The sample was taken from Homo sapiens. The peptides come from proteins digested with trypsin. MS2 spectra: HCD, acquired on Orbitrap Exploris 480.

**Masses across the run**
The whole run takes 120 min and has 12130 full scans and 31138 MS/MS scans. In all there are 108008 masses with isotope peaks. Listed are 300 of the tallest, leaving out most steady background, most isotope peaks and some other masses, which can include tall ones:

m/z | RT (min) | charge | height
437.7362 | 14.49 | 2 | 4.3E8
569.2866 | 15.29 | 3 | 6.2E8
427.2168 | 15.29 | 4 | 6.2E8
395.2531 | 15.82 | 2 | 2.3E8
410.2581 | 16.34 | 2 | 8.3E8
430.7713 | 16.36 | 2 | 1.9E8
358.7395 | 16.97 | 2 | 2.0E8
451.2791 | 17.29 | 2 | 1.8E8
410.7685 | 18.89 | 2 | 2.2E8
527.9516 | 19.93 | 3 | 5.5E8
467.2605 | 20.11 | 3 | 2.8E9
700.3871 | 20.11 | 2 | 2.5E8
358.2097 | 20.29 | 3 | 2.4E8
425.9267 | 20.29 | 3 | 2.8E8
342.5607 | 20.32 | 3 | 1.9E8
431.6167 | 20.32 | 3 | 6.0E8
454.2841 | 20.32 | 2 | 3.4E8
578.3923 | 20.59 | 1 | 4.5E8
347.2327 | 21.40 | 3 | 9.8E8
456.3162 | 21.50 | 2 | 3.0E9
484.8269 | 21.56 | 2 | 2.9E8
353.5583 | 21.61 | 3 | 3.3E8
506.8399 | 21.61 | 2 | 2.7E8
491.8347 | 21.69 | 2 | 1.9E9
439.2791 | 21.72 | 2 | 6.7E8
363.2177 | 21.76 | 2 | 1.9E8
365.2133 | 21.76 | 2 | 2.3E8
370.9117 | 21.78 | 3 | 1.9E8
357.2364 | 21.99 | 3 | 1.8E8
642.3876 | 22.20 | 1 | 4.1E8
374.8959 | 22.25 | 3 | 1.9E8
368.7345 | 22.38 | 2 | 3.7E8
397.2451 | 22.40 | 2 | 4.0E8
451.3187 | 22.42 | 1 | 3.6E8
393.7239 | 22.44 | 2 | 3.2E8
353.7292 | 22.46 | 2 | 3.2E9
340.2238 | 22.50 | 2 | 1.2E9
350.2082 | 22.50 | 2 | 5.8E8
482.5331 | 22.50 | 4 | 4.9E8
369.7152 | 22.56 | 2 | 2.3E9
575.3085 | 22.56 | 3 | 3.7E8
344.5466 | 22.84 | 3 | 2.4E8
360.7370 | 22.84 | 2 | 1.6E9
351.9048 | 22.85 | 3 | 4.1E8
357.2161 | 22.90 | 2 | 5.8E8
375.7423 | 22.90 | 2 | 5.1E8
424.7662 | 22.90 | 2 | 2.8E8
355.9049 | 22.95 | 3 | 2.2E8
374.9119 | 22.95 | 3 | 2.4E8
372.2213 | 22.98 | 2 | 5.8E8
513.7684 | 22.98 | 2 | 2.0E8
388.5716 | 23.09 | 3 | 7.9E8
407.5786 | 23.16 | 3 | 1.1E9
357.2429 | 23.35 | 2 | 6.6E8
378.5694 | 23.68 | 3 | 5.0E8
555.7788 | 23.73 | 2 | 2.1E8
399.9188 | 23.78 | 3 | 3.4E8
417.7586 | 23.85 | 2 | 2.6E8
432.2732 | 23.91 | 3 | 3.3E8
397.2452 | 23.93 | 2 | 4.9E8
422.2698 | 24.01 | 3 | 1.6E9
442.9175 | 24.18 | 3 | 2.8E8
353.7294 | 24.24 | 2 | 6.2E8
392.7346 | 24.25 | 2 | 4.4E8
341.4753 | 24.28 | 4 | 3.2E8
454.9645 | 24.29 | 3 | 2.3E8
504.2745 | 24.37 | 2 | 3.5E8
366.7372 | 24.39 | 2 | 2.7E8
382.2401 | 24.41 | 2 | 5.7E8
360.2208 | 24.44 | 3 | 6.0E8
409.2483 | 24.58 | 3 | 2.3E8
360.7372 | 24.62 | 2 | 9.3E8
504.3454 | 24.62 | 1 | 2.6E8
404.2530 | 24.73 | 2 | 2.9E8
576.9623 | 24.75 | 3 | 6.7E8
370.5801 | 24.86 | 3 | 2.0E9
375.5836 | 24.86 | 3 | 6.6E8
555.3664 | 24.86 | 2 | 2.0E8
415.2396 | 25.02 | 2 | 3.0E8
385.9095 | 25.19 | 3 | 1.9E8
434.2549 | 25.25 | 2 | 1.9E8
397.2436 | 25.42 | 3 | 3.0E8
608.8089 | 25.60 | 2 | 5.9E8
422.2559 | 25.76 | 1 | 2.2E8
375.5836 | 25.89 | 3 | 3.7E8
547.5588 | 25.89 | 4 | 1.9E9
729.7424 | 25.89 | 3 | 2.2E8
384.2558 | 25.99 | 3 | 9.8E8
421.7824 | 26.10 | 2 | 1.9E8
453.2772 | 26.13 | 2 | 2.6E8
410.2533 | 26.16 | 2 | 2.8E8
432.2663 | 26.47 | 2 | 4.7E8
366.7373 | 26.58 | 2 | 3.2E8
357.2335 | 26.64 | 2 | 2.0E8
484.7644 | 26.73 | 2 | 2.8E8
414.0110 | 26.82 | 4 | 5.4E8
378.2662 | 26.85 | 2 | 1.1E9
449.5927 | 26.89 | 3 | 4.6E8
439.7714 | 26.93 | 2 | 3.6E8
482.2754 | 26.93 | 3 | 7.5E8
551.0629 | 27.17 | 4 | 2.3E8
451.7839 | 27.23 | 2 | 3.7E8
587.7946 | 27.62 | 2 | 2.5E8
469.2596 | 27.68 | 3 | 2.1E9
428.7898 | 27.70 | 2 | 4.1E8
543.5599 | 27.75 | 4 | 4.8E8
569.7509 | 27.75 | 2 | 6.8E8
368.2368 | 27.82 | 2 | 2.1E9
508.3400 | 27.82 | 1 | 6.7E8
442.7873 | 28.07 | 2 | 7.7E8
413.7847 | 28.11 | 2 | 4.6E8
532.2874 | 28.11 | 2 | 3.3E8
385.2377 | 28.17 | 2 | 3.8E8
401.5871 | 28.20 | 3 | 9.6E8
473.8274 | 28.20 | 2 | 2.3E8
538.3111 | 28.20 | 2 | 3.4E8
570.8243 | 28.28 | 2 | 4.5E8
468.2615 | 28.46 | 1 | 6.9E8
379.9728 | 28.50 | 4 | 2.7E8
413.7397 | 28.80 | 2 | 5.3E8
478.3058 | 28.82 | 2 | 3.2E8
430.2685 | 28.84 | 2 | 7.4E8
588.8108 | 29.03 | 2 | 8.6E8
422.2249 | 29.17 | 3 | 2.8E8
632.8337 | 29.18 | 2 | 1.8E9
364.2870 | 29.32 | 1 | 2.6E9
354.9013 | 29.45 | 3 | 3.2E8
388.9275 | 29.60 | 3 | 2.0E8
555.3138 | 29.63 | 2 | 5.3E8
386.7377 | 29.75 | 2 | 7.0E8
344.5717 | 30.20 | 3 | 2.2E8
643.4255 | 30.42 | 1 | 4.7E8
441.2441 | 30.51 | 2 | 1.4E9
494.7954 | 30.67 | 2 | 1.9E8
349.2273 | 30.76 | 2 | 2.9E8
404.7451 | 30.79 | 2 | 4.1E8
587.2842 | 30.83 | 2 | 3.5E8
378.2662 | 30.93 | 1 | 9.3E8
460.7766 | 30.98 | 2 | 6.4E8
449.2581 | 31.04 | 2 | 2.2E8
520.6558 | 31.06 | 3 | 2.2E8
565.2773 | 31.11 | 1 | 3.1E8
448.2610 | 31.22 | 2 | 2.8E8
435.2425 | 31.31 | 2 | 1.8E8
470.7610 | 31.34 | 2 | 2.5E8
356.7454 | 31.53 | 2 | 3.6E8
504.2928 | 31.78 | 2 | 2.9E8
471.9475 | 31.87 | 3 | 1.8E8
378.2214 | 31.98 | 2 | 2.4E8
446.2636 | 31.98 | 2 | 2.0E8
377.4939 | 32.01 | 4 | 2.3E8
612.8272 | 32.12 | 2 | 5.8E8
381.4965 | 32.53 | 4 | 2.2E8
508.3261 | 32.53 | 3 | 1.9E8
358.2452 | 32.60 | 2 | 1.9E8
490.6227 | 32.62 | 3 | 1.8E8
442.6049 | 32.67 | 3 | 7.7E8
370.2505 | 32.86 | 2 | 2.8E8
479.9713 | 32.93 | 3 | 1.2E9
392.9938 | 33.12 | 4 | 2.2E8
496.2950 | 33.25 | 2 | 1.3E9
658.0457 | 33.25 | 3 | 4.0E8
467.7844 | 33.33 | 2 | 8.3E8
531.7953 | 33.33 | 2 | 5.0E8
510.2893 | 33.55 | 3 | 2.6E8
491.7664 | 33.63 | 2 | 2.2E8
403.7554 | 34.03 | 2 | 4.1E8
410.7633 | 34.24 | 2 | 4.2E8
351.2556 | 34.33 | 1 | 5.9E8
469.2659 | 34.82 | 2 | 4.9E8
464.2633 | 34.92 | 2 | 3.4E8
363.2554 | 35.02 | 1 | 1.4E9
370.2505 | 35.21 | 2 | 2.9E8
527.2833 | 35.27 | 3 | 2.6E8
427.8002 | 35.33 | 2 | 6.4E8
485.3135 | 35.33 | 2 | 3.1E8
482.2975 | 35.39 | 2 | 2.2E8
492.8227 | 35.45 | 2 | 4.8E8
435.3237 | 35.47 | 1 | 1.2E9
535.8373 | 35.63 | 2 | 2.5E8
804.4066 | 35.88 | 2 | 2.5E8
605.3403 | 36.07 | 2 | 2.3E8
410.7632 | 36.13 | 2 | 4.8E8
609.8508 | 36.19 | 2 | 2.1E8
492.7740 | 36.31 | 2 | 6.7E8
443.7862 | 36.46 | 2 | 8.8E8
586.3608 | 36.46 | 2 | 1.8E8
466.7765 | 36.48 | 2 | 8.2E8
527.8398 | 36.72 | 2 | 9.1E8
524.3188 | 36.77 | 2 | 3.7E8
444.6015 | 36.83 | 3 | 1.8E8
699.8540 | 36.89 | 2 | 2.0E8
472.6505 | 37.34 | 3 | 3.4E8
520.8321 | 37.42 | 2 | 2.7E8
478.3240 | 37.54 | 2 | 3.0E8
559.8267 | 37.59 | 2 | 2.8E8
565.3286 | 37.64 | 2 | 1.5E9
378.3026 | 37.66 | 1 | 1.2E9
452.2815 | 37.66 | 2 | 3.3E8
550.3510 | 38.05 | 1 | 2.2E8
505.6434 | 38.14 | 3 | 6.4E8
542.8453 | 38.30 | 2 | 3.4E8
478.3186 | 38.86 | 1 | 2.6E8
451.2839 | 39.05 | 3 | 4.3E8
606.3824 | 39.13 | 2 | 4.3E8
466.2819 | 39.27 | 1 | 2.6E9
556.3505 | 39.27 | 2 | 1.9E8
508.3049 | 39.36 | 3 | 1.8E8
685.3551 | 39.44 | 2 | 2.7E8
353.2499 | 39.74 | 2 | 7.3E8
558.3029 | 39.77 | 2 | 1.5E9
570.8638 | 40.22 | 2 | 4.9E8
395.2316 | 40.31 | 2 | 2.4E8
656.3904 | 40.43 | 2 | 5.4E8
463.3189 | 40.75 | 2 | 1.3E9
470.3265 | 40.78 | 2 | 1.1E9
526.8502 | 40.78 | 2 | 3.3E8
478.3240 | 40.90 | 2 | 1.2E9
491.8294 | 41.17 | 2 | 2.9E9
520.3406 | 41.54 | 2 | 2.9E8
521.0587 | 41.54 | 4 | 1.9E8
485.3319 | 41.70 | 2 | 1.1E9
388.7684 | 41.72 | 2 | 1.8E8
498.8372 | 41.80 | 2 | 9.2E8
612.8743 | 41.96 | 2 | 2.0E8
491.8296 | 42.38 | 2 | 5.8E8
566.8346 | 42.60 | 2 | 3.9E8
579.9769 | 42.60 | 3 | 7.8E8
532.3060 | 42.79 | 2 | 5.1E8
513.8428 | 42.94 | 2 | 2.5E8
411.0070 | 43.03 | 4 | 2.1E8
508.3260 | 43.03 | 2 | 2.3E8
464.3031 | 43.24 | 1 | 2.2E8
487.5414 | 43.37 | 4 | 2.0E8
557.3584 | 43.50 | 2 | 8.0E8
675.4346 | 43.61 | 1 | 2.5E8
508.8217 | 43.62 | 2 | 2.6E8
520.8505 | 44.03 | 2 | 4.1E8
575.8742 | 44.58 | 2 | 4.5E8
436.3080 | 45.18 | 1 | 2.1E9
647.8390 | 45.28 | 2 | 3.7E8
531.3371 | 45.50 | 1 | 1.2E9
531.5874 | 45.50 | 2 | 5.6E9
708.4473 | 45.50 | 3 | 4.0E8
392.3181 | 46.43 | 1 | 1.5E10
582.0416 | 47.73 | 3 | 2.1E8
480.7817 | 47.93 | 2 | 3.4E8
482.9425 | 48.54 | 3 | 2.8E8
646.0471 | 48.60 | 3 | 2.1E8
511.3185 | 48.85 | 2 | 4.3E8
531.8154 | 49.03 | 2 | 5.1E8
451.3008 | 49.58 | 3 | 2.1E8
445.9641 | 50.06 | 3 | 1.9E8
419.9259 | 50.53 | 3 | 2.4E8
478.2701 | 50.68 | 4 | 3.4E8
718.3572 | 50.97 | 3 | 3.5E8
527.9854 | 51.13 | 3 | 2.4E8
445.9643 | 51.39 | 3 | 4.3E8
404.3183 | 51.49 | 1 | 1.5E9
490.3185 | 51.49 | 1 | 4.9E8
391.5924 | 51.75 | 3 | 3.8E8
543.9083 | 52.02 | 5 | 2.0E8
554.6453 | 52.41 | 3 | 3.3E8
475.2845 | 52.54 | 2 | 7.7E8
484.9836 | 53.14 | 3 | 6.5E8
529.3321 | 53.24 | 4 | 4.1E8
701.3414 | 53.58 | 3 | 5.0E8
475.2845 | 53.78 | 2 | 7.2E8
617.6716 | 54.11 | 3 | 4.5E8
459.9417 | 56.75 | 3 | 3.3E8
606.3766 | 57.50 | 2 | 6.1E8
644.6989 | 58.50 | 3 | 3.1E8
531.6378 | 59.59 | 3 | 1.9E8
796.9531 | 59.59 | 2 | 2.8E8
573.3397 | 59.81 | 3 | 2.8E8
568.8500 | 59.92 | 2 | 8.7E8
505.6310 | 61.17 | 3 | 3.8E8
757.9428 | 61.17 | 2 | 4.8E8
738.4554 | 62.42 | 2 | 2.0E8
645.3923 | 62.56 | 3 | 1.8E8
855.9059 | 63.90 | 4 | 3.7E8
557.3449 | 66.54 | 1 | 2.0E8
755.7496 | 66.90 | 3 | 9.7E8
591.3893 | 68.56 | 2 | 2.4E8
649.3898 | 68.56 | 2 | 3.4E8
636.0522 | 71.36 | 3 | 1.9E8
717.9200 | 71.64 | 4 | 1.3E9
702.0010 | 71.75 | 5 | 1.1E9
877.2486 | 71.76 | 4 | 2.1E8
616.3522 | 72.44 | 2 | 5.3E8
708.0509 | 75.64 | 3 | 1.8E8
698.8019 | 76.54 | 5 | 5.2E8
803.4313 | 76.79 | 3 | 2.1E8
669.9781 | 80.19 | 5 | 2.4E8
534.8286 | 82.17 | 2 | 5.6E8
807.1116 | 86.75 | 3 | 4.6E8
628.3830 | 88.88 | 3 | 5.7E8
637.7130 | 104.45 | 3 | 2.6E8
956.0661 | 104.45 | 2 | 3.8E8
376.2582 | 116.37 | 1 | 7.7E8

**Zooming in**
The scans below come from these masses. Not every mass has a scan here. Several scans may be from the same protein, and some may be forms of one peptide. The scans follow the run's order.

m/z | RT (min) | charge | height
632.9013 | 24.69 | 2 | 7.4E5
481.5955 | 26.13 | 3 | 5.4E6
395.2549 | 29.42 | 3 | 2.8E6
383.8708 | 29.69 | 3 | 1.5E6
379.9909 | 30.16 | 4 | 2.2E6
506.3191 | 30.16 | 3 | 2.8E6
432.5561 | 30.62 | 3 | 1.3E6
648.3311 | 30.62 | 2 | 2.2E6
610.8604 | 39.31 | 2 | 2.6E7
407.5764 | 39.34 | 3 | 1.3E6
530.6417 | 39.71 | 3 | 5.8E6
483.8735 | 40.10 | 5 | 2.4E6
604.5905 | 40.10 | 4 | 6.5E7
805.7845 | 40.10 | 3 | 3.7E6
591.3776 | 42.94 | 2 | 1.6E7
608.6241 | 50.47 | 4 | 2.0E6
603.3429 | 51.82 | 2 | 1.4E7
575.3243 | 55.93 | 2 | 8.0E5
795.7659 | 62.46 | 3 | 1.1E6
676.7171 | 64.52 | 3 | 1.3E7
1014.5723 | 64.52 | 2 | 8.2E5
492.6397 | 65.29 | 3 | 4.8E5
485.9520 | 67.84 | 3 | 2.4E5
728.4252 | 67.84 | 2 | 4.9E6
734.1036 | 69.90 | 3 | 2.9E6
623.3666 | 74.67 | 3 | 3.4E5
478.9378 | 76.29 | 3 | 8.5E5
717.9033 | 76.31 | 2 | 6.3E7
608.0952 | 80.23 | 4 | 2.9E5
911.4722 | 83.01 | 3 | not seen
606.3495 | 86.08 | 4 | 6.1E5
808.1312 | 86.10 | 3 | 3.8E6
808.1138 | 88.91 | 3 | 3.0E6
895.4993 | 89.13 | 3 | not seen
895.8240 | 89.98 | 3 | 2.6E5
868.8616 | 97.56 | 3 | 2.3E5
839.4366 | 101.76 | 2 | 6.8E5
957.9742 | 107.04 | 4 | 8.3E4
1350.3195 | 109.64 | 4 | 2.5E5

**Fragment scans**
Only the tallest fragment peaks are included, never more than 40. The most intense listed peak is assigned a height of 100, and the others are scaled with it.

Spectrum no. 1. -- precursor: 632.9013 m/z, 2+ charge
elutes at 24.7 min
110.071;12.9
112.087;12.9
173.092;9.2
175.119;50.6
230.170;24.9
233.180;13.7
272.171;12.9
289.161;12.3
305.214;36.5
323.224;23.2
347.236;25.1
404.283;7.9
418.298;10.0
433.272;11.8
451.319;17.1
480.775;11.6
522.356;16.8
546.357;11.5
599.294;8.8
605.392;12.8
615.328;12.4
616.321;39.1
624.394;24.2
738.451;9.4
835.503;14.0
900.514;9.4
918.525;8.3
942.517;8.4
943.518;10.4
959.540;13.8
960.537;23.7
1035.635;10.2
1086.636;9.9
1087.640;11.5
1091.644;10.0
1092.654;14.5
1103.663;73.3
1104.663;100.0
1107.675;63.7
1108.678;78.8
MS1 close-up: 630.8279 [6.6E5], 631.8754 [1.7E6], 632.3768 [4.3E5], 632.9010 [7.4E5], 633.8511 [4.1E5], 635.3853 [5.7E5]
Best candidate: no confident match

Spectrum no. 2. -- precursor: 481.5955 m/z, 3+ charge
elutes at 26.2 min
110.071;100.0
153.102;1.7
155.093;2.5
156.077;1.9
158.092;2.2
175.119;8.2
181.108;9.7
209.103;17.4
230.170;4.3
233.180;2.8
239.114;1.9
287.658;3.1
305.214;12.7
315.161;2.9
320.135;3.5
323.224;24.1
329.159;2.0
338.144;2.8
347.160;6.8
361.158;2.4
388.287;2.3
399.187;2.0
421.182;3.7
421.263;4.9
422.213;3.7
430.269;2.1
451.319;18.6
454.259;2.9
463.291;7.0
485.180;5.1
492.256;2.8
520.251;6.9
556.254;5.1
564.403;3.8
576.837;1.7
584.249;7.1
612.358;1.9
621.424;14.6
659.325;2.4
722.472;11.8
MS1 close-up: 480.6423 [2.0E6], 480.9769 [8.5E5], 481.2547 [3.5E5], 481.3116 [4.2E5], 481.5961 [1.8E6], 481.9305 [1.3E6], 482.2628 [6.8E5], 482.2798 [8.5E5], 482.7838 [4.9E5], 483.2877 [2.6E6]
Best candidate: HAEM(ox)VHTGLK(tmtpro) (very strong)
Source protein: Adenylyl cyclase-associated protein 1 (CAP1, Q01518)
Fragment ions:
451.319: y1
564.403: y2
621.424: y3
722.472: y4
430.269: y5^2
209.103: b2
338.144: b3
485.180: b4
584.249: b5
361.158: b6^2
421.263: y5-H2O^2
320.135: b3-H2O
421.182: b4-CH4SO
520.251: b5-CH4SO
181.108: a2
556.254: a5
239.114: HT internal
110.071: H immonium
305.214: whole tag

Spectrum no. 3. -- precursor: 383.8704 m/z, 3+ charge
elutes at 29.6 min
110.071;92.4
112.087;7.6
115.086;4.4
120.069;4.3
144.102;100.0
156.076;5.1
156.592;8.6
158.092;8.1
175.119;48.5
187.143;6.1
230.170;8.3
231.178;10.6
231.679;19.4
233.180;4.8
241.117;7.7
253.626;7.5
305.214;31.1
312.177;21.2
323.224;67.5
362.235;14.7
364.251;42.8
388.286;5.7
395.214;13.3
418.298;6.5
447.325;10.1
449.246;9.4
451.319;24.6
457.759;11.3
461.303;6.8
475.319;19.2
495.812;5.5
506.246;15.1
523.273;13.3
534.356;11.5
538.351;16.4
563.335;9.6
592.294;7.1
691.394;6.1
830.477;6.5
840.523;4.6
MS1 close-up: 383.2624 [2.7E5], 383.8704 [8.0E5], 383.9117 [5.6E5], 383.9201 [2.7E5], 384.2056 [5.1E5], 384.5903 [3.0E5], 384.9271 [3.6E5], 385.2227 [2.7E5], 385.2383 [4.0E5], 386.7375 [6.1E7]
Best candidate: no reliable match

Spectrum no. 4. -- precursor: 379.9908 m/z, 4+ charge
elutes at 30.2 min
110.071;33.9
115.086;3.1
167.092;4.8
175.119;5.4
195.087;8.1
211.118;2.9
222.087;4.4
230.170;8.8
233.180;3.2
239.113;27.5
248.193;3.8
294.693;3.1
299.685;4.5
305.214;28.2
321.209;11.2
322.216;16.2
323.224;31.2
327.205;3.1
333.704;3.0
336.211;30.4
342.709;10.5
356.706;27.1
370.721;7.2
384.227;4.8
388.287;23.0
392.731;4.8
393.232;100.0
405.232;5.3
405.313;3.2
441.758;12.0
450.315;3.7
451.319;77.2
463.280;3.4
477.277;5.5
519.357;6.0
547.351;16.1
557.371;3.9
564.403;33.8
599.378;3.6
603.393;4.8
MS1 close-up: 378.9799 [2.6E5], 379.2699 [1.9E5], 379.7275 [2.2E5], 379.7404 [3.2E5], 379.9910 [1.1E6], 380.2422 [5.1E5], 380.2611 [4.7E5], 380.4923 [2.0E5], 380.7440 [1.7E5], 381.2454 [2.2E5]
Best candidate: THK(tmtpro)NPALK(tmtpro) (very strong)
Source protein: Adenylyl cyclase-associated protein 1 (CAP1, Q01518)
Fragment ions:
451.319: y1
564.403: y2
239.113: b2
336.211: b3^2
393.232: b4^2
441.758: b5^2
477.277: b6^2
327.205: b3-H2O^2
384.227: b4-H2O^2
211.118: a2
519.357: K(tmtpro)N-CO internal
547.351: K(tmtpro)N internal
110.071: H immonium
305.214: whole tag

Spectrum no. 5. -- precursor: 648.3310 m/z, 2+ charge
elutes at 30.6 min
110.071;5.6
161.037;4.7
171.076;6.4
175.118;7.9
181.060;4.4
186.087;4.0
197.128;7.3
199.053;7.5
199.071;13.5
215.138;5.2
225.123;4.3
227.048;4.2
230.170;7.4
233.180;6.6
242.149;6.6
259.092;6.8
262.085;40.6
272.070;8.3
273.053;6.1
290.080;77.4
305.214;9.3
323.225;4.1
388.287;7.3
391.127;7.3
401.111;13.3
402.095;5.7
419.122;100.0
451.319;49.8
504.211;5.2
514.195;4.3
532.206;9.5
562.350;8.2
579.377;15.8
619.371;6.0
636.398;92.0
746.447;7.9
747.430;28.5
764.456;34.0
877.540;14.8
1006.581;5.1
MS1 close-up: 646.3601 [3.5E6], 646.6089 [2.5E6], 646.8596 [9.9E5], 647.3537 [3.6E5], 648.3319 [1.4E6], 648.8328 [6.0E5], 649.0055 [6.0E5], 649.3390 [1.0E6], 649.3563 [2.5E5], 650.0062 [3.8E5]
Best candidate: C(cam)EELQGQK(tmtpro) (very strong)
Source protein: Properdin (CFP, P27918)
Fragment ions:
451.319: y1
579.377: y2
636.398: y3
764.456: y4
877.540: y5
1006.581: y6
290.080: b2
419.122: b3
532.206: b4
562.350: y2-NH3
619.371: y3-NH3
746.447: y4-H2O
747.430: y4-NH3
272.070: b2-H2O
401.111: b3-H2O
514.195: b4-H2O
262.085: a2
391.127: a3
504.211: a4
186.087: QG internal
242.149: LQ internal
259.092: EE internal
305.214: whole tag

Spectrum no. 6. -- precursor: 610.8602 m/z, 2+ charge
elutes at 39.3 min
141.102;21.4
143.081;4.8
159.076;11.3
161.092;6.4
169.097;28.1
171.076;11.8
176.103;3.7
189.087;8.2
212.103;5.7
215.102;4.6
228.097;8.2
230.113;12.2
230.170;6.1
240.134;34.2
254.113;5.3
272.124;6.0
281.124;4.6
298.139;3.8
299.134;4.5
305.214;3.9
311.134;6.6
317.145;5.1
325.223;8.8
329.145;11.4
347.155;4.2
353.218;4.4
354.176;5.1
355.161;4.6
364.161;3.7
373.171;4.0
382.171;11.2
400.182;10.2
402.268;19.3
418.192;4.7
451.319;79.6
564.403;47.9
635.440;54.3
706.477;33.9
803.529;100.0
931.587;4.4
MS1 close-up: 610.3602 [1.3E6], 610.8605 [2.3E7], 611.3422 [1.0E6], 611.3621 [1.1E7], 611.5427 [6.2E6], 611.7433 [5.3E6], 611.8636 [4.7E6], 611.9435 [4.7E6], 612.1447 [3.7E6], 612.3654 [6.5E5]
Best candidate: TSTGAPAAIK(tmtpro) (very strong)
Source protein: Macrophage-capping protein (CAPG, P40121)
Fragment ions:
451.319: y1
564.403: y2
635.440: y3
706.477: y4
803.529: y5
402.268: y5^2
931.587: y7
189.087: b2
347.155: b4
418.192: b5
171.076: b2-H2O
272.124: b3-H2O
329.145: b4-H2O
400.182: b5-H2O
161.092: a2
141.102: AP-CO internal
143.081: AA internal
159.076: TG internal
169.097: AP internal
212.103: TGA-H2O internal
230.113: TGA internal
240.134: APA internal
317.145: STGA internal
353.218: PAAI internal
305.214: whole tag

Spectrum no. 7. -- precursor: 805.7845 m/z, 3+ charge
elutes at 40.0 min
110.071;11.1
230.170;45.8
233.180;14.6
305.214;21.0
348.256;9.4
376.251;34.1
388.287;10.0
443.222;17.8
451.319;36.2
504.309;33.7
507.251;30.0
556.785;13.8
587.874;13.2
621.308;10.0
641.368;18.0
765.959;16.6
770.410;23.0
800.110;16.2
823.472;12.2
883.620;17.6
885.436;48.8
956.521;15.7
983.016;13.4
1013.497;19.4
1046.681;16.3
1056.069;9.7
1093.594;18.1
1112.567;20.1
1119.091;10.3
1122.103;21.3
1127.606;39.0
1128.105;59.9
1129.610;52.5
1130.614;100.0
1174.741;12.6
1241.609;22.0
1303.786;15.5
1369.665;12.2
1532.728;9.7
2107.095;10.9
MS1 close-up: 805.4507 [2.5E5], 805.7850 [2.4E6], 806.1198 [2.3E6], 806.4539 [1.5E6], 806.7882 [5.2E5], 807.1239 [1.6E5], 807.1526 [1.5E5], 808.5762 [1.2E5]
Best candidate: (tmtpro)-AQHEDQVEQYK(tmtpro)K(tmtpro) (very strong)
Source protein: Prelamin-A/C (LMNA, P02545)
Fragment ions:
451.319: y1
883.620: y2
1046.681: y3
1174.741: y4
587.874: y4^2
1303.786: y5
765.959: y7^2
823.472: y8^2
956.521: y10^2
376.251: b1
504.309: b2
641.368: b3
770.410: b4
885.436: b5
443.222: b5^2
1013.497: b6
507.251: b6^2
1112.567: b7
556.785: b7^2
1241.609: b8
621.308: b8^2
1369.665: b9
1532.728: b10
983.016: b11^2
348.256: a1
800.110: precursor-NH3^3
110.071: H immonium
305.214: whole tag

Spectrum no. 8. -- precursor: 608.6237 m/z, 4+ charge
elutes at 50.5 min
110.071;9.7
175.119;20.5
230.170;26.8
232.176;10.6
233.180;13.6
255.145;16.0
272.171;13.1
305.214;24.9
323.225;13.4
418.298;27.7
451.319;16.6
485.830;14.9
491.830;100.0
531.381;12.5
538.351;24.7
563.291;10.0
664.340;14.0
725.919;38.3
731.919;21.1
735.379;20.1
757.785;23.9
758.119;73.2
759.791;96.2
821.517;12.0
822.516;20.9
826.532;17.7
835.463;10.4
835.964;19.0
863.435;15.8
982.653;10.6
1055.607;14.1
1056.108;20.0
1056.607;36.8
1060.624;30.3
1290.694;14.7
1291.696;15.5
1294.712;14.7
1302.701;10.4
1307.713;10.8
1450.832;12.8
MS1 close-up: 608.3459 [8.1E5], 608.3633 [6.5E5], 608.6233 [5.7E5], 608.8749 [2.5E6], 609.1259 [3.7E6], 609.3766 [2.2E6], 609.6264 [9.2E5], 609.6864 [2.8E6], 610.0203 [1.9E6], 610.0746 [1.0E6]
Best candidate: not identified

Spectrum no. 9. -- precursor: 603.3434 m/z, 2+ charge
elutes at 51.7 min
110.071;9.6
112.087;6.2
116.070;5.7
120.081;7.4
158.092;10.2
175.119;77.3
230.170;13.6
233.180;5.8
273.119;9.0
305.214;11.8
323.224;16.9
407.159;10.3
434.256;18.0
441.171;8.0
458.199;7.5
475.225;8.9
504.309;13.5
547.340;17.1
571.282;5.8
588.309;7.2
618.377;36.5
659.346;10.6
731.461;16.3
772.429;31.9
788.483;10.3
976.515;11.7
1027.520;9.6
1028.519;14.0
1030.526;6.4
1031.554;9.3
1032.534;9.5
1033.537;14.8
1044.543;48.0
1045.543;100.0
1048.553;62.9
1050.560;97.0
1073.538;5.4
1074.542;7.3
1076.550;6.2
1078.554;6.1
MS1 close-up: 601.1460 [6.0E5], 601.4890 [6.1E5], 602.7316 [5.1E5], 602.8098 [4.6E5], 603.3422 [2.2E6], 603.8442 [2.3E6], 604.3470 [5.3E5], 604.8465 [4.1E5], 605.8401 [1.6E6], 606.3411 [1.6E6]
Best candidate: (tmtpro)-ELALGQDR (very strong)
Source protein: D-dopachrome decarboxylase (DDT, P30046) (or a close relative)
Fragment ions:
175.119: y1
475.225: y4
588.309: y5
659.346: y6
772.429: y7
434.256: b1
547.340: b2
618.377: b3
731.461: b4
788.483: b5
158.092: y1-NH3
273.119: y2-NH3
458.199: y4-NH3
571.282: y5-NH3
112.087: R-NH3 immonium
305.214: whole tag

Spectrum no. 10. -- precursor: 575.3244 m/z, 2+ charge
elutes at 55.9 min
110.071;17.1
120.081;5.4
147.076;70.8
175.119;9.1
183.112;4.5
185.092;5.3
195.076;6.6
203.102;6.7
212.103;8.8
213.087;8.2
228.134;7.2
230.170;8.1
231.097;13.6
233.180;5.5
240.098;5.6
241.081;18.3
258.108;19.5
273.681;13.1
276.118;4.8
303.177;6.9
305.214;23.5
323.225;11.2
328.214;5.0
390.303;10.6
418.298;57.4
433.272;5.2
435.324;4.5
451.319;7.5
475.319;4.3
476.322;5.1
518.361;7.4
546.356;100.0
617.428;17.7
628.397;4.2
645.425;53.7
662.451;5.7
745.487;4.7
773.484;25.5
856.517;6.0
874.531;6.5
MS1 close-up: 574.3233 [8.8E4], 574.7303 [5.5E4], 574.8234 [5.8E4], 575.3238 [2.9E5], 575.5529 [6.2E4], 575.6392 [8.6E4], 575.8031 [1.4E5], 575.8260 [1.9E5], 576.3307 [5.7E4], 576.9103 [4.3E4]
Best candidate: (tmtpro)-IQVQTEQ (strong)
Source protein: Isoform 2 of Attractin (ATRN, O75882-2) (or a close relative)
Fragment ions:
147.076: y1
276.118: y2
418.298: b1
546.356: b2
645.425: b3
773.484: b4
874.531: b5
258.108: y2-H2O
628.397: b3-NH3
856.517: b5-H2O
390.303: a1
518.361: a2
617.428: a3
745.487: a4
203.102: TE-CO internal
213.087: TE-H2O internal
228.134: QV internal
231.097: TE internal
305.214: whole tag

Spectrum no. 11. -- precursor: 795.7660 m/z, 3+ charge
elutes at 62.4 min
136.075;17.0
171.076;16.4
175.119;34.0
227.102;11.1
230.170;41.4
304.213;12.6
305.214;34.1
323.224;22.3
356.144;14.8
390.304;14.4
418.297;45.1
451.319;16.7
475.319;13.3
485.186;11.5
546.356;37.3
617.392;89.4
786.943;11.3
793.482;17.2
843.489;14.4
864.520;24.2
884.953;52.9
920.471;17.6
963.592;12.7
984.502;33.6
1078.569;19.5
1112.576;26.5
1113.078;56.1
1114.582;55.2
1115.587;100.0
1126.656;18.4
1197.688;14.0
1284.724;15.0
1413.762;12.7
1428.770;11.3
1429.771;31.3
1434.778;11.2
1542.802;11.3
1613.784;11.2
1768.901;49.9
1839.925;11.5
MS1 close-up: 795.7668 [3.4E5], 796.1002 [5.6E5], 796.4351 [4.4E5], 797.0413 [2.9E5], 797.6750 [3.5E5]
Best candidate: (tmtpro)-LGAAPEEESAYVAGEK(tmtpro)R (very strong)
Source protein: NSFL1 cofactor p47 (NSFL1C, Q9UNZ2)
Fragment ions:
175.119: y1
304.213: y2^2
793.482: y4
864.520: y5
963.592: y6
1126.656: y7
1197.688: y8
1284.724: y9
1413.762: y10
1542.802: y11
1768.901: y13
884.953: y13^2
1839.925: y14
920.471: y14^2
984.502: y16^2
418.297: b1
475.319: b2
546.356: b3
617.392: b4
843.489: b6
390.304: a1
227.102: PE internal
356.144: PEE internal
485.186: PEEE internal
136.075: Y immonium
305.214: whole tag

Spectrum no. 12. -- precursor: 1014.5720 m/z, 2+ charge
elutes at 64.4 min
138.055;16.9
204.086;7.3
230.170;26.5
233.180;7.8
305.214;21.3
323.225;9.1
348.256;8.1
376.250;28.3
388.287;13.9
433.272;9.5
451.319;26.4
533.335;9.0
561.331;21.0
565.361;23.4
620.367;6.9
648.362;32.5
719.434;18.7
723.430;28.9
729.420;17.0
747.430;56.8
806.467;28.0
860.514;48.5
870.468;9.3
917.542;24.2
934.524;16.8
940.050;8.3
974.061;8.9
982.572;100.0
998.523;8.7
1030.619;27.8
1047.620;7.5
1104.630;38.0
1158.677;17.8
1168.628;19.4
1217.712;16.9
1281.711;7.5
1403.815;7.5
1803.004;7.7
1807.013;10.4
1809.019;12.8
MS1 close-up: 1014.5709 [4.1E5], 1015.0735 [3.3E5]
Best candidate: (tmtpro)-AGQSVIGLQM(ox)GTNK(tmtpro) (very strong)
Source protein: Calponin-3 (CNN3, Q15417)
Fragment ions:
451.319: y1
565.361: y2
723.430: y4
870.468: y5
998.523: y6
1168.628: y8
1281.711: y9
376.250: b1
433.272: b2
561.331: b3
648.362: b4
747.430: b5
860.514: b6
917.542: b7
1030.619: b8
1158.677: b9
806.467: y5-CH4SO
934.524: y6-CH4SO
1104.630: y8-CH4SO
1217.712: y9-CH4SO
1403.815: y11-CH4SO
729.420: b5-H2O
348.256: a1
533.335: a3
620.367: a4
719.434: a5
982.572: precursor-CH4SO^2
305.214: whole tag

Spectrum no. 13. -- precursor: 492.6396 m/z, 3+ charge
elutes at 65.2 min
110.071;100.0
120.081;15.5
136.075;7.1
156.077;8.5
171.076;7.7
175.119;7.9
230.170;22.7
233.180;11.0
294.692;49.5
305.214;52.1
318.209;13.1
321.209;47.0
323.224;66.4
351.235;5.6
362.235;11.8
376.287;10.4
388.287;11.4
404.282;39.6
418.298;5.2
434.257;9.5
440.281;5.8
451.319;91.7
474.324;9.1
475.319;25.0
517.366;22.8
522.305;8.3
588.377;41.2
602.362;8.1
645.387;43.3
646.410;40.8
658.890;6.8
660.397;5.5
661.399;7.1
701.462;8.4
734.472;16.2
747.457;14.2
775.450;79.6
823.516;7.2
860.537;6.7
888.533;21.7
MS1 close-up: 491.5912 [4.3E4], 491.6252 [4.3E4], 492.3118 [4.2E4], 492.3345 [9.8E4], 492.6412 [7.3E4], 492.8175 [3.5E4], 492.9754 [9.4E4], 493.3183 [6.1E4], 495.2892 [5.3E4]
Best candidate: (tmtpro)-VLEELHK(tmtpro) (strong)
Source protein: Isoform 6 of Tropomyosin alpha-1 chain (TPM1, P09493-6)
Fragment ions:
451.319: y1
588.377: y2
294.692: y2^2
701.462: y3
351.235: y3^2
404.282: b1
517.366: b2
646.410: b3
775.450: b4
888.533: b5
376.287: a1
747.457: a4
860.537: a5
110.071: H immonium
305.214: whole tag

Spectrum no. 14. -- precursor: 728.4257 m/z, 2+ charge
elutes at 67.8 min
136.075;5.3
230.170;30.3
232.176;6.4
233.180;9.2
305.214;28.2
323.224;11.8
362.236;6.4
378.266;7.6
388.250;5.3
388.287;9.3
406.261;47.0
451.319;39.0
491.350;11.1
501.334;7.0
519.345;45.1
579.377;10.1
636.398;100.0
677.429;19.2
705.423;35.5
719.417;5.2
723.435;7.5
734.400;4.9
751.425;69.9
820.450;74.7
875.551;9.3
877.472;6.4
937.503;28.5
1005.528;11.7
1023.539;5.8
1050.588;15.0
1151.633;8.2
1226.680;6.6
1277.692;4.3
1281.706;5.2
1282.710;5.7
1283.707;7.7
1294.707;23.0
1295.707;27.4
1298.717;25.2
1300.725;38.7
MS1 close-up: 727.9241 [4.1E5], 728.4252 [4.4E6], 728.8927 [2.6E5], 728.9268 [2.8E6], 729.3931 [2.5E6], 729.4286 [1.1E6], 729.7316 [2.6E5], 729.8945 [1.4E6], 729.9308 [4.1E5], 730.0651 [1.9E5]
Best candidate: (tmtpro)-TLWN(deam)GQK(tmtpro) (very strong)
Source protein: Adenylyl cyclase-associated protein 1 (CAP1, Q01518)
Fragment ions:
451.319: y1
579.377: y2
636.398: y3
751.425: y4
937.503: y5
1050.588: y6
406.261: b1
519.345: b2
705.423: b3
820.450: b4
877.472: b5
1005.528: b6
734.400: y4-NH3
501.334: b2-H2O
378.266: a1
491.350: a2
677.429: a3
719.417: precursor-H2O^2
305.214: whole tag

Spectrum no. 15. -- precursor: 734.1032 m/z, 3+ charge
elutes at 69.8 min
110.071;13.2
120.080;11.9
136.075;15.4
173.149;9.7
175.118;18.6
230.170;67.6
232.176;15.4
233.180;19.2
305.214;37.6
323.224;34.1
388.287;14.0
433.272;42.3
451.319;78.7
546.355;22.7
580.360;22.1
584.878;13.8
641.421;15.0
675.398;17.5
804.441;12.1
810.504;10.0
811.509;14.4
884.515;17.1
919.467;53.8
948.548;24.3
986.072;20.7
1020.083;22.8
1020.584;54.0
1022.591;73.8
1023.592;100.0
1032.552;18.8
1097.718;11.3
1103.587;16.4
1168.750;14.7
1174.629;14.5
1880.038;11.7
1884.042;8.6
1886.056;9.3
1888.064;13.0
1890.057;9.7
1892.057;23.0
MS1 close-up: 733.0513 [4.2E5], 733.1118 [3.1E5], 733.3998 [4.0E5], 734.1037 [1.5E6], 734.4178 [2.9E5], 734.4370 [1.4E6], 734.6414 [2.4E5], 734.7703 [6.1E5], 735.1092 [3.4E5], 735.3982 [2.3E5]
Best candidate: (tmtpro)-QLEEDIAAK(tmtpro)E(me)K(tmtpro) (moderate)
Source protein: Isoform 6 of Tropomyosin alpha-1 chain (TPM1, P09493-6), if the peptide is right
Fragment ions:
451.319: y1
1097.718: y4
1168.750: y5
584.878: y5^2
641.421: y6^2
884.515: y10^2
433.272: b1
546.355: b2
675.398: b3
804.441: b4
919.467: b5
1032.552: b6
1103.587: b7
1174.629: b8
305.214: whole tag

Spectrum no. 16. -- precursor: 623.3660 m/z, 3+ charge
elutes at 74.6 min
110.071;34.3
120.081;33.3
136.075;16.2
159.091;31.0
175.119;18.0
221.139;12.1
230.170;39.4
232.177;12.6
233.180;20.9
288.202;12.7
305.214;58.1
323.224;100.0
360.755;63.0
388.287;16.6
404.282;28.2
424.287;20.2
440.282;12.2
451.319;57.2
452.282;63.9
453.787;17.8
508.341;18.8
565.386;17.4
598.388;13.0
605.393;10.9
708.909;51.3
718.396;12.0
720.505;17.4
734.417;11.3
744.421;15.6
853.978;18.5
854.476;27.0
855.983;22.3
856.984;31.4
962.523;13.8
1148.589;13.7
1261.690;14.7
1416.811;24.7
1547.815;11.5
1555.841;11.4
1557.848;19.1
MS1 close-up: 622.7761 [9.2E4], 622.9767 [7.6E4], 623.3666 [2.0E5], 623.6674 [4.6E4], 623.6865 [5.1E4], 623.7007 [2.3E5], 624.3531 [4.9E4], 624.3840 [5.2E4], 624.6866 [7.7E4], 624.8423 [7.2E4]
Best candidate: (tmtpro)-FPGQLN(deam)ADLRK(tmtpro) (very strong)
Source protein: Tubulin beta-4B chain (TUBB4B, P68371) (or a close relative)
Fragment ions:
451.319: y1
720.505: y3
360.755: y3^2
453.787: y5^2
1416.811: y10
708.909: y10^2
452.282: b1
734.417: b4
962.523: b6
1148.589: b8
424.287: a1
120.081: F immonium
305.214: whole tag

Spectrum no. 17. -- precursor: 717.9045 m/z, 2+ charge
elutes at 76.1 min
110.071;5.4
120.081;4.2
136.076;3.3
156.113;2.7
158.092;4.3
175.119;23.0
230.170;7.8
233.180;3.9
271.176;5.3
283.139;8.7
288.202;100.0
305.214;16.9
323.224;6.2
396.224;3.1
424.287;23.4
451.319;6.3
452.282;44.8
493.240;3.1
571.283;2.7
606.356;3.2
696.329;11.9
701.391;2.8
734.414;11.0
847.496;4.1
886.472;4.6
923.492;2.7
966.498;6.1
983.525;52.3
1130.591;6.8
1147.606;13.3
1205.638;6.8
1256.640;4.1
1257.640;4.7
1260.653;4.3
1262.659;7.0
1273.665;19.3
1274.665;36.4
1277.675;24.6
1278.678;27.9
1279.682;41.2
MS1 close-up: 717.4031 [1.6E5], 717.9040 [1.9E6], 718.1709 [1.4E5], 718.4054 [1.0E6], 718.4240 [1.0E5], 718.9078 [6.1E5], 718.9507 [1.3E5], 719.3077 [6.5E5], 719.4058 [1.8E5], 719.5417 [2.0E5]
Relative to scan 16, this peptide measures about 433.28 Da lighter. Recurring here: that scan's b1 and b4. Shifted by that mass: scan 16's y10 to 983.525 (y9 here).
Best candidate: (tmtpro)-FPGQLNADLR (very strong)
Source protein: Tubulin beta-4B chain (TUBB4B, P68371) (or a close relative)
Fragment ions:
175.119: y1
288.202: y2
701.391: y6
886.472: y8
983.525: y9
452.282: b1
606.356: b3
734.414: b4
847.496: b5
1147.606: b8
158.092: y1-NH3
271.176: y2-NH3
571.283: y5-NH3
966.498: y9-NH3
424.287: a1
283.139: PGQ internal
396.224: PGQL internal
120.081: F immonium
305.214: whole tag

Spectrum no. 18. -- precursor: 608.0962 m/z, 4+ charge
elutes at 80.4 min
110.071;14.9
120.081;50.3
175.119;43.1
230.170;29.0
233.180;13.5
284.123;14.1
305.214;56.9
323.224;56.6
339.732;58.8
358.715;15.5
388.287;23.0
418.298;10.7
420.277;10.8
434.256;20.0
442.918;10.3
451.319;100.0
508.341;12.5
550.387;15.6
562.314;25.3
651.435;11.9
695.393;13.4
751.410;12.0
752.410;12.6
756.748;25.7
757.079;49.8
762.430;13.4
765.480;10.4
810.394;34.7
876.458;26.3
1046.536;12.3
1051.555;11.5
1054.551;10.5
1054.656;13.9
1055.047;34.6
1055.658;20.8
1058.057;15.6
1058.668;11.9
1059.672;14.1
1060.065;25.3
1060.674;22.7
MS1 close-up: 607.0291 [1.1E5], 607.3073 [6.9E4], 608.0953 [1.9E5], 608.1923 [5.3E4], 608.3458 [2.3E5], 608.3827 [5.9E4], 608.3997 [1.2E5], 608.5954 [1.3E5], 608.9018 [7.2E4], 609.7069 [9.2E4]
Best candidate: (tmtpro)-EQLSLLDRFTEDAK(tmtpro)R (strong)
Source protein: Alpha-1-antichymotrypsin (SERPINA3, P01011)
Fragment ions:
175.119: y1
339.732: y3^2
442.918: y8^3
434.256: b1
562.314: b2
762.430: b4
876.458: b12^2
695.393: b9-NH3^2
120.081: F immonium
305.214: whole tag

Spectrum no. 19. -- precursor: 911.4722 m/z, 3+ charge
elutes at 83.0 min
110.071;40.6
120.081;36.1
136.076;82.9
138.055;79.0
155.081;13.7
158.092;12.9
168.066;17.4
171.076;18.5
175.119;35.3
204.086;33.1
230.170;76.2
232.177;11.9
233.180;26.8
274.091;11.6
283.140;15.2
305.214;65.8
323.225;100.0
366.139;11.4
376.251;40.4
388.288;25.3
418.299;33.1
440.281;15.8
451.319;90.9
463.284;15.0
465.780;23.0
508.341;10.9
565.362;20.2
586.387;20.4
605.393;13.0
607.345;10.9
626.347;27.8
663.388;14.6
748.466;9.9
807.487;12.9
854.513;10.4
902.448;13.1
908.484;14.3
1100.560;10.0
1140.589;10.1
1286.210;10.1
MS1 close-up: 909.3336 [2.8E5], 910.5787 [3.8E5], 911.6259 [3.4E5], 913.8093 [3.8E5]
Best candidate: no reliable match

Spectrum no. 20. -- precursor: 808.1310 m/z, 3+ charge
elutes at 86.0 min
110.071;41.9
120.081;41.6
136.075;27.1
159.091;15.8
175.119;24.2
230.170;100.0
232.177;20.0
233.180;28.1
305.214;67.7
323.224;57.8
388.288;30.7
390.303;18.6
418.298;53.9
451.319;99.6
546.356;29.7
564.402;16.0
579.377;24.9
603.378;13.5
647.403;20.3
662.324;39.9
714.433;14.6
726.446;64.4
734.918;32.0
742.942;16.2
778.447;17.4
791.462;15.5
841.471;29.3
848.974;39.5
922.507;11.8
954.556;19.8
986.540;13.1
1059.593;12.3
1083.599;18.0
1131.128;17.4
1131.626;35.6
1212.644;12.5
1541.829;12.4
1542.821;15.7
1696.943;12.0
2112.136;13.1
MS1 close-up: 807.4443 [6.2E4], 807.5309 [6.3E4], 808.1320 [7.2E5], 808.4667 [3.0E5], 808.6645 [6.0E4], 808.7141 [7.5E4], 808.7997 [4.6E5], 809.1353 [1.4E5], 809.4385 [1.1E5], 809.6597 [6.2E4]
Best candidate: (tmtpro)-LQTMK(tmtpro)EELDFQK(tmtpro) (very strong)
Source protein: Prelamin-A/C (LMNA, P02545)
Fragment ions:
451.319: y1
579.377: y2
726.446: y3
841.471: y4
954.556: y5
1083.599: y6
1212.644: y7
418.298: b1
546.356: b2
647.403: b3
778.447: b4
734.918: b7^2
791.462: b8^2
1696.943: b9
848.974: b9^2
922.507: b10^2
986.540: b11^2
390.303: a1
120.081: F immonium
305.214: whole tag

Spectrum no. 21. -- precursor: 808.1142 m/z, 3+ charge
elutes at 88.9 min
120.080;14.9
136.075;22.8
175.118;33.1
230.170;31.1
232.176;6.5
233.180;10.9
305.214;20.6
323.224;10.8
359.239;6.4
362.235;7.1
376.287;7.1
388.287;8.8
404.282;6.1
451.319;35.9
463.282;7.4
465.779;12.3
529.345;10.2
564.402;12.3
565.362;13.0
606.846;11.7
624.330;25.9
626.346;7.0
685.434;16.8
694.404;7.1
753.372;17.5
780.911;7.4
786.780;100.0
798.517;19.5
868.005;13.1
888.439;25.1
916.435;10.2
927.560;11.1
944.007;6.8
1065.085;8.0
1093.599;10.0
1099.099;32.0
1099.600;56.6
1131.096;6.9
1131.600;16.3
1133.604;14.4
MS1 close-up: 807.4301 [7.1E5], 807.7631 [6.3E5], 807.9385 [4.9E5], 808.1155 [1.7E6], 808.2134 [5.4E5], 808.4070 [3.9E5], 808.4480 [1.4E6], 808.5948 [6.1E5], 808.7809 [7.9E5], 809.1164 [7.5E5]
Best candidate: (tmtpro)-GFDEYM(ox)K(tmtpro)ELGVGIALR (very strong)
Source protein: Fatty acid-binding protein 5 (FABP5, Q01469)
Fragment ions:
175.118: y1
359.239: y3
529.345: y5
685.434: y7
798.517: y8
927.560: y9
362.235: b1
624.330: b3
753.372: b4
916.435: b5
888.439: a5
786.780: precursor-CH4SO^3
120.080: F immonium
136.075: Y immonium
305.214: whole tag

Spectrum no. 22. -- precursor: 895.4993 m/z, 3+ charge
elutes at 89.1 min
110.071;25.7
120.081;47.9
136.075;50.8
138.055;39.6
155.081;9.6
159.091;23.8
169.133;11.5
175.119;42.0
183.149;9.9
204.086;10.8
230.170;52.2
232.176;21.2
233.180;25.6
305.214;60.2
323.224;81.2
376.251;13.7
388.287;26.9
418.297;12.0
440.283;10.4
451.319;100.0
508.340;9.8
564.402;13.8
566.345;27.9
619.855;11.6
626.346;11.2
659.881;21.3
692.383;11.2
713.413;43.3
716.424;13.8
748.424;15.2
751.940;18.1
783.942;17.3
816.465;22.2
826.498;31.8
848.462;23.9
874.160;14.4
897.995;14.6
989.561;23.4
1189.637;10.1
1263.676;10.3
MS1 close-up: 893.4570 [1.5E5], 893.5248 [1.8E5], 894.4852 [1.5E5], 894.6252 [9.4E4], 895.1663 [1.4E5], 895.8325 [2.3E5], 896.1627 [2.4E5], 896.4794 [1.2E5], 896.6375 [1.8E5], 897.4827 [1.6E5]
Best candidate: (tmtpro)-K(tmtpro)M(ox)GAPESGLAEYLFDK(tmtpro) (very strong)
Source protein: Ferritin heavy chain (FTH1, P02794)
Fragment ions:
451.319: y1
566.345: y2
713.413: y3
826.498: y4
989.561: y5
1189.637: y7
619.855: b6^2
748.424: b9^2
783.942: b10^2
848.462: b11^2
874.160: precursor-CH4SO^3
120.081: F immonium
136.075: Y immonium
305.214: whole tag

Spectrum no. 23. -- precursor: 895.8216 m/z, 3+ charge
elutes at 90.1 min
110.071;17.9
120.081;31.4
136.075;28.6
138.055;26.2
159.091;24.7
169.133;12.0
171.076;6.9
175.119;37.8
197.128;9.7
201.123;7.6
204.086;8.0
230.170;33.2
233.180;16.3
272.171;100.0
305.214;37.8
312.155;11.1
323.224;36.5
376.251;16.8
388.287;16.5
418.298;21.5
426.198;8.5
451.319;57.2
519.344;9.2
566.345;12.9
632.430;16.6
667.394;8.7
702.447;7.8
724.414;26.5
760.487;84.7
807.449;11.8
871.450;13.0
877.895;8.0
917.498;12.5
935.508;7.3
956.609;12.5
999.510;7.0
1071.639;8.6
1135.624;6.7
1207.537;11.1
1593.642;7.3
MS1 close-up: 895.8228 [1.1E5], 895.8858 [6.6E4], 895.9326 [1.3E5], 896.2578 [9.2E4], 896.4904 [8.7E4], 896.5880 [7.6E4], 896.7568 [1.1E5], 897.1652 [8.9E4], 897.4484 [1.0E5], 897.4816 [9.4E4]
Best candidate: (tmtpro)-LTLQPVDNSTISLQM(ox)GTN(deam)K(tmtpro) (very strong)
Source protein: Calponin-3 (CNN3, Q15417)
Fragment ions:
451.319: y1
566.345: y2
667.394: y3
724.414: y4
871.450: y5
999.510: y6
418.298: b1
519.344: b2
632.430: b3
760.487: b4
956.609: b6
1071.639: b7
807.449: y5-CH4SO
935.508: y6-CH4SO
1135.624: y8-CH4SO
312.155: PVD internal
426.198: PVDN internal
305.214: whole tag

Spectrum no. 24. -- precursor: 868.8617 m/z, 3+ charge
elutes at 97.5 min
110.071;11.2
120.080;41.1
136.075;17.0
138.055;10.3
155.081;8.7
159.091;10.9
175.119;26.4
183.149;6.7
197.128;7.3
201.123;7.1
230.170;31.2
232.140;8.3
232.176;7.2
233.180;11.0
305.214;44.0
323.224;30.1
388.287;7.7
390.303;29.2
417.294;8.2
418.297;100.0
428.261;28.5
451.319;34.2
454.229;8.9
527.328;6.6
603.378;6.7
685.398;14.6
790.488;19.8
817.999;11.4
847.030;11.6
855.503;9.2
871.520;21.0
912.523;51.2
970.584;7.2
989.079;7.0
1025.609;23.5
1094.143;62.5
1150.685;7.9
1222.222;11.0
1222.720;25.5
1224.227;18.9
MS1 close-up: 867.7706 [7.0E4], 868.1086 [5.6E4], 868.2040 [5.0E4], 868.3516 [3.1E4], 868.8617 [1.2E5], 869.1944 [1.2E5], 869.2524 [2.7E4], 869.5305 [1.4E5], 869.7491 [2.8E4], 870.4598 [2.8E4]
Best candidate: unidentified

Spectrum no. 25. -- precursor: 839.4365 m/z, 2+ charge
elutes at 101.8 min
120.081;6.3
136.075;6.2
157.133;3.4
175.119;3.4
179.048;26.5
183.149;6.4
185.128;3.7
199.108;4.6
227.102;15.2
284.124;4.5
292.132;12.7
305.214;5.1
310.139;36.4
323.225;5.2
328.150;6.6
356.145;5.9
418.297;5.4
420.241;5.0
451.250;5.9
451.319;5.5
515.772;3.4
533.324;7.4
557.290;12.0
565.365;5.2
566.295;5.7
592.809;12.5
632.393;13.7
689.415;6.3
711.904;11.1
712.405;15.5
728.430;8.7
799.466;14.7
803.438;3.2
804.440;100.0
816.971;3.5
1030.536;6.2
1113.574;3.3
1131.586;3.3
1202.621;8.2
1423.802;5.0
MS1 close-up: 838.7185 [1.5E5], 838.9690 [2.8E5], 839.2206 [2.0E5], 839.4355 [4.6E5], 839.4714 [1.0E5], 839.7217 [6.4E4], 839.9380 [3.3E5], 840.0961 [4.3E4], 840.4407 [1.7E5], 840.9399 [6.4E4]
Best candidate: (tmtpro)-DIVGDPETALALC(cam) (very strong)
Source protein: Isoform 2C2A of Collagen alpha-2(VI) chain (COL6A2, P12110-2)
Fragment ions:
179.048: y1
292.132: y2
420.241: b1
533.324: b2
632.393: b3
689.415: b4
804.440: b5
1030.536: b7
1131.586: b8
1202.621: b9
1113.574: b8-H2O
157.133: AL-CO internal
185.128: AL internal
199.108: PE-CO internal
227.102: PE internal
310.139: PET-H2O internal
328.150: PET internal
305.214: whole tag

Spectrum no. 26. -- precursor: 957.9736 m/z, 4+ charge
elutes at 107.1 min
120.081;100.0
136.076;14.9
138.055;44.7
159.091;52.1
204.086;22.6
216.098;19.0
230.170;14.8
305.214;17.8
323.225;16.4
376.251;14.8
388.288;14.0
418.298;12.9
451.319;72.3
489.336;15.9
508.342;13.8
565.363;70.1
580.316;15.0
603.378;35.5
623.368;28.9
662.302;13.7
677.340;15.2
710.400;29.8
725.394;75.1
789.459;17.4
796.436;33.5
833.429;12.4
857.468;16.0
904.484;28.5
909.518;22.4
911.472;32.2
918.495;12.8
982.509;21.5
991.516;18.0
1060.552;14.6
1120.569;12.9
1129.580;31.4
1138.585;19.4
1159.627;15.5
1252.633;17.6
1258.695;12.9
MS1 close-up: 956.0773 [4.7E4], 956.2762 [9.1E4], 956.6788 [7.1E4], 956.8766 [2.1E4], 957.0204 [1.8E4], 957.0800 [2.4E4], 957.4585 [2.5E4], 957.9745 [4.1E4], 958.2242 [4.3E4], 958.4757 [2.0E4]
Best candidate: (tmtpro)-ALNWDSFNTGDC(cam)FILDLGQNIFAWC(cam)GGK(tmtpro) isolated at M+1 (strong)
Source protein: Macrophage-capping protein (CAPG, P40121)
Fragment ions:
451.319: y1
508.342: y2
565.363: y3
725.394: y4
911.472: y5
982.509: y6
1129.580: y7
376.251: b1
489.336: b2
603.378: b3
789.459: b4
904.484: b5
991.516: b6
1138.585: b7
1252.633: b8
1120.569: b7-H2O
216.098: NT internal
120.081: F immonium
159.091: W immonium
305.214: whole tag

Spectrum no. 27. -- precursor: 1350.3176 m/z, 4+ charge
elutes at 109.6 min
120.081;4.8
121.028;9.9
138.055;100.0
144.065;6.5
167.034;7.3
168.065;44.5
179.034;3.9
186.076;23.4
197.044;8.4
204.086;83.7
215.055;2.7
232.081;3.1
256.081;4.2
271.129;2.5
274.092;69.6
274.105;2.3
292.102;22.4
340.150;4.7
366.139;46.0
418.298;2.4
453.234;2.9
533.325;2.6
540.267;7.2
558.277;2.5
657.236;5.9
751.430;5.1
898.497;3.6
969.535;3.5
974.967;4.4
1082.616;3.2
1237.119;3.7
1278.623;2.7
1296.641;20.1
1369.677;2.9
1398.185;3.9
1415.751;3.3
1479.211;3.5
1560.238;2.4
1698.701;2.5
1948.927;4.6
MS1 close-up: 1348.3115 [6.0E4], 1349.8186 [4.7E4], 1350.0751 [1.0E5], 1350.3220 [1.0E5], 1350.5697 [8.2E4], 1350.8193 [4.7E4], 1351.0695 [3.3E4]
Best candidate: (tmtpro)-LDAFFALEGFPTEPN(HexNAc5Hex6Fuc1NeuAc3)SSSR isolated at M+2 (strong)
Source protein: Extracellular superoxide dismutase [Cu-Zn] (SOD3, P08294)
Fragment ions:
418.298: b1
533.325: b2
751.430: b4
898.497: b5
969.535: b6
1082.616: b7
1415.751: b10
138.055: oxonium HexNAc fragment
144.065: oxonium HexNAc fragment
168.065: oxonium HexNAc-2H2O
186.076: oxonium HexNAc-H2O
204.086: oxonium HexNAc
274.092: oxonium NeuAc-H2O
292.102: oxonium NeuAc
366.139: oxonium HexHexNAc
657.236: oxonium HexHexNAcNeuAc
1296.641: Y1^2
1369.677: Y1+Fuc^2
1398.185: Y2^2
1479.211: Y3^2
1560.238: Y4^2
120.081: F immonium

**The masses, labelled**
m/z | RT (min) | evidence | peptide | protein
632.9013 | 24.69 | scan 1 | not assigned | -
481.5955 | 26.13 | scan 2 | HAEM(ox)VHTGLK(tmtpro) | CAP1
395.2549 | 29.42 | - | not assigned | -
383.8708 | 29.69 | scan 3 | not assigned | -
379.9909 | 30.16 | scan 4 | THK(tmtpro)NPALK(tmtpro) | CAP1
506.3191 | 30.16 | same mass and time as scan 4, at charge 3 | THK(tmtpro)NPALK(tmtpro) | CAP1
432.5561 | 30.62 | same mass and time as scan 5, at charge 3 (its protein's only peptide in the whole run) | C(cam)EELQGQK(tmtpro) | CFP (rests on one peptide)
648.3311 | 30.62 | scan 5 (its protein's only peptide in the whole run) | C(cam)EELQGQK(tmtpro) | CFP (rests on one peptide)
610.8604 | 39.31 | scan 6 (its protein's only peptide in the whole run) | TSTGAPAAIK(tmtpro) | CAPG (rests on one peptide)
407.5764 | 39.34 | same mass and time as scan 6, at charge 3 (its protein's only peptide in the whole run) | TSTGAPAAIK(tmtpro) | CAPG (rests on one peptide)
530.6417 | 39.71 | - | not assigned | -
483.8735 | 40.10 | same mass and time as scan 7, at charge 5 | (tmtpro)-AQHEDQVEQYK(tmtpro)K(tmtpro) | LMNA
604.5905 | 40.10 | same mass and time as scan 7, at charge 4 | (tmtpro)-AQHEDQVEQYK(tmtpro)K(tmtpro) | LMNA
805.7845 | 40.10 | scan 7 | (tmtpro)-AQHEDQVEQYK(tmtpro)K(tmtpro) | LMNA
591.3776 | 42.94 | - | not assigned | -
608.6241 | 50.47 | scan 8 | not assigned | -
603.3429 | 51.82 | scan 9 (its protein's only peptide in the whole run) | (tmtpro)-ELALGQDR | DDT (or a close relative) (rests on one peptide)
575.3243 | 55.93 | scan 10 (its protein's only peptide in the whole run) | (tmtpro)-IQVQTEQ | ATRN (or a close relative) (rests on one peptide)
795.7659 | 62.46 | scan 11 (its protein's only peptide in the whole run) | (tmtpro)-LGAAPEEESAYVAGEK(tmtpro)R | NSFL1C (rests on one peptide)
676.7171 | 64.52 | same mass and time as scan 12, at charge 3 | (tmtpro)-AGQSVIGLQM(ox)GTNK(tmtpro) | CNN3
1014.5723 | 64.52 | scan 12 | (tmtpro)-AGQSVIGLQM(ox)GTNK(tmtpro) | CNN3
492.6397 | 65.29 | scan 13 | (tmtpro)-VLEELHK(tmtpro) | TPM1
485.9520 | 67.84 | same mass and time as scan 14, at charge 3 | (tmtpro)-TLWN(deam)GQK(tmtpro) | CAP1
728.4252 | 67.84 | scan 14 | (tmtpro)-TLWN(deam)GQK(tmtpro) | CAP1
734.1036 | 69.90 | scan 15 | (tmtpro)-QLEEDIAAK(tmtpro)E(me)K(tmtpro) (uncertain) | TPM1, if the peptide is right
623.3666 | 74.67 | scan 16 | (tmtpro)-FPGQLN(deam)ADLRK(tmtpro) | TUBB4B (or a close relative)
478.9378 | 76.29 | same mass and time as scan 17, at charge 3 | (tmtpro)-FPGQLNADLR | TUBB4B (or a close relative)
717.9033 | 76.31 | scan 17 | (tmtpro)-FPGQLNADLR | TUBB4B (or a close relative)
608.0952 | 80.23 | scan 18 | (tmtpro)-EQLSLLDRFTEDAK(tmtpro)R | SERPINA3
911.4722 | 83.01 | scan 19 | not assigned | -
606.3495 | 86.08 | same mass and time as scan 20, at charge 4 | (tmtpro)-LQTMK(tmtpro)EELDFQK(tmtpro) | LMNA
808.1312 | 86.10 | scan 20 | (tmtpro)-LQTMK(tmtpro)EELDFQK(tmtpro) | LMNA
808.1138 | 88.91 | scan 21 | (tmtpro)-GFDEYM(ox)K(tmtpro)ELGVGIALR | FABP5
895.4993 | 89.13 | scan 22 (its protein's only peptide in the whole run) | (tmtpro)-K(tmtpro)M(ox)GAPESGLAEYLFDK(tmtpro) | FTH1 (rests on one peptide)
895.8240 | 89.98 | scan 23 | (tmtpro)-LTLQPVDNSTISLQM(ox)GTN(deam)K(tmtpro) | CNN3
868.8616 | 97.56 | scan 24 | not assigned | -
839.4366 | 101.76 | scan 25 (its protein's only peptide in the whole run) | (tmtpro)-DIVGDPETALALC(cam) | COL6A2 (rests on one peptide)
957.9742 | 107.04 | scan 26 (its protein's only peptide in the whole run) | (tmtpro)-ALNWDSFNTGDC(cam)FILDLGQNIFAWC(cam)GGK(tmtpro) isolated at M+1 | CAPG (rests on one peptide)
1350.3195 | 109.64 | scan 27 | (tmtpro)-LDAFFALEGFPTEPN(HexNAc5Hex6Fuc1NeuAc3)SSSR isolated at M+2 | SOD3

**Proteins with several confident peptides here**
- Scans 2, 4 and 14: 3 peptides of Adenylyl cyclase-associated protein 1 (CAP1, Q01518). These scans cover residues 72-81, 280-287 and 459-465 of its 475 residues.
- Scans 6 and 26: 2 peptides of Macrophage-capping protein (CAPG, P40121). These scans cover residues 128-137 and 154-181 of its 348 residues.
- Scans 7 and 20: 2 peptides of Prelamin-A/C (LMNA, P02545). These scans cover residues 197-208 and 250-261 of its 664 residues.
- Scans 12 and 23: 2 peptides of Calponin-3 (CNN3, Q15417). These scans cover residues 159-172 and 233-251 of its 329 residues.
- Scans 16 and 17: 2 peptides of Tubulin beta-4B chain (TUBB4B, P68371). These scans cover residues 242-252 of its 445 residues. Each could also come from a close relative.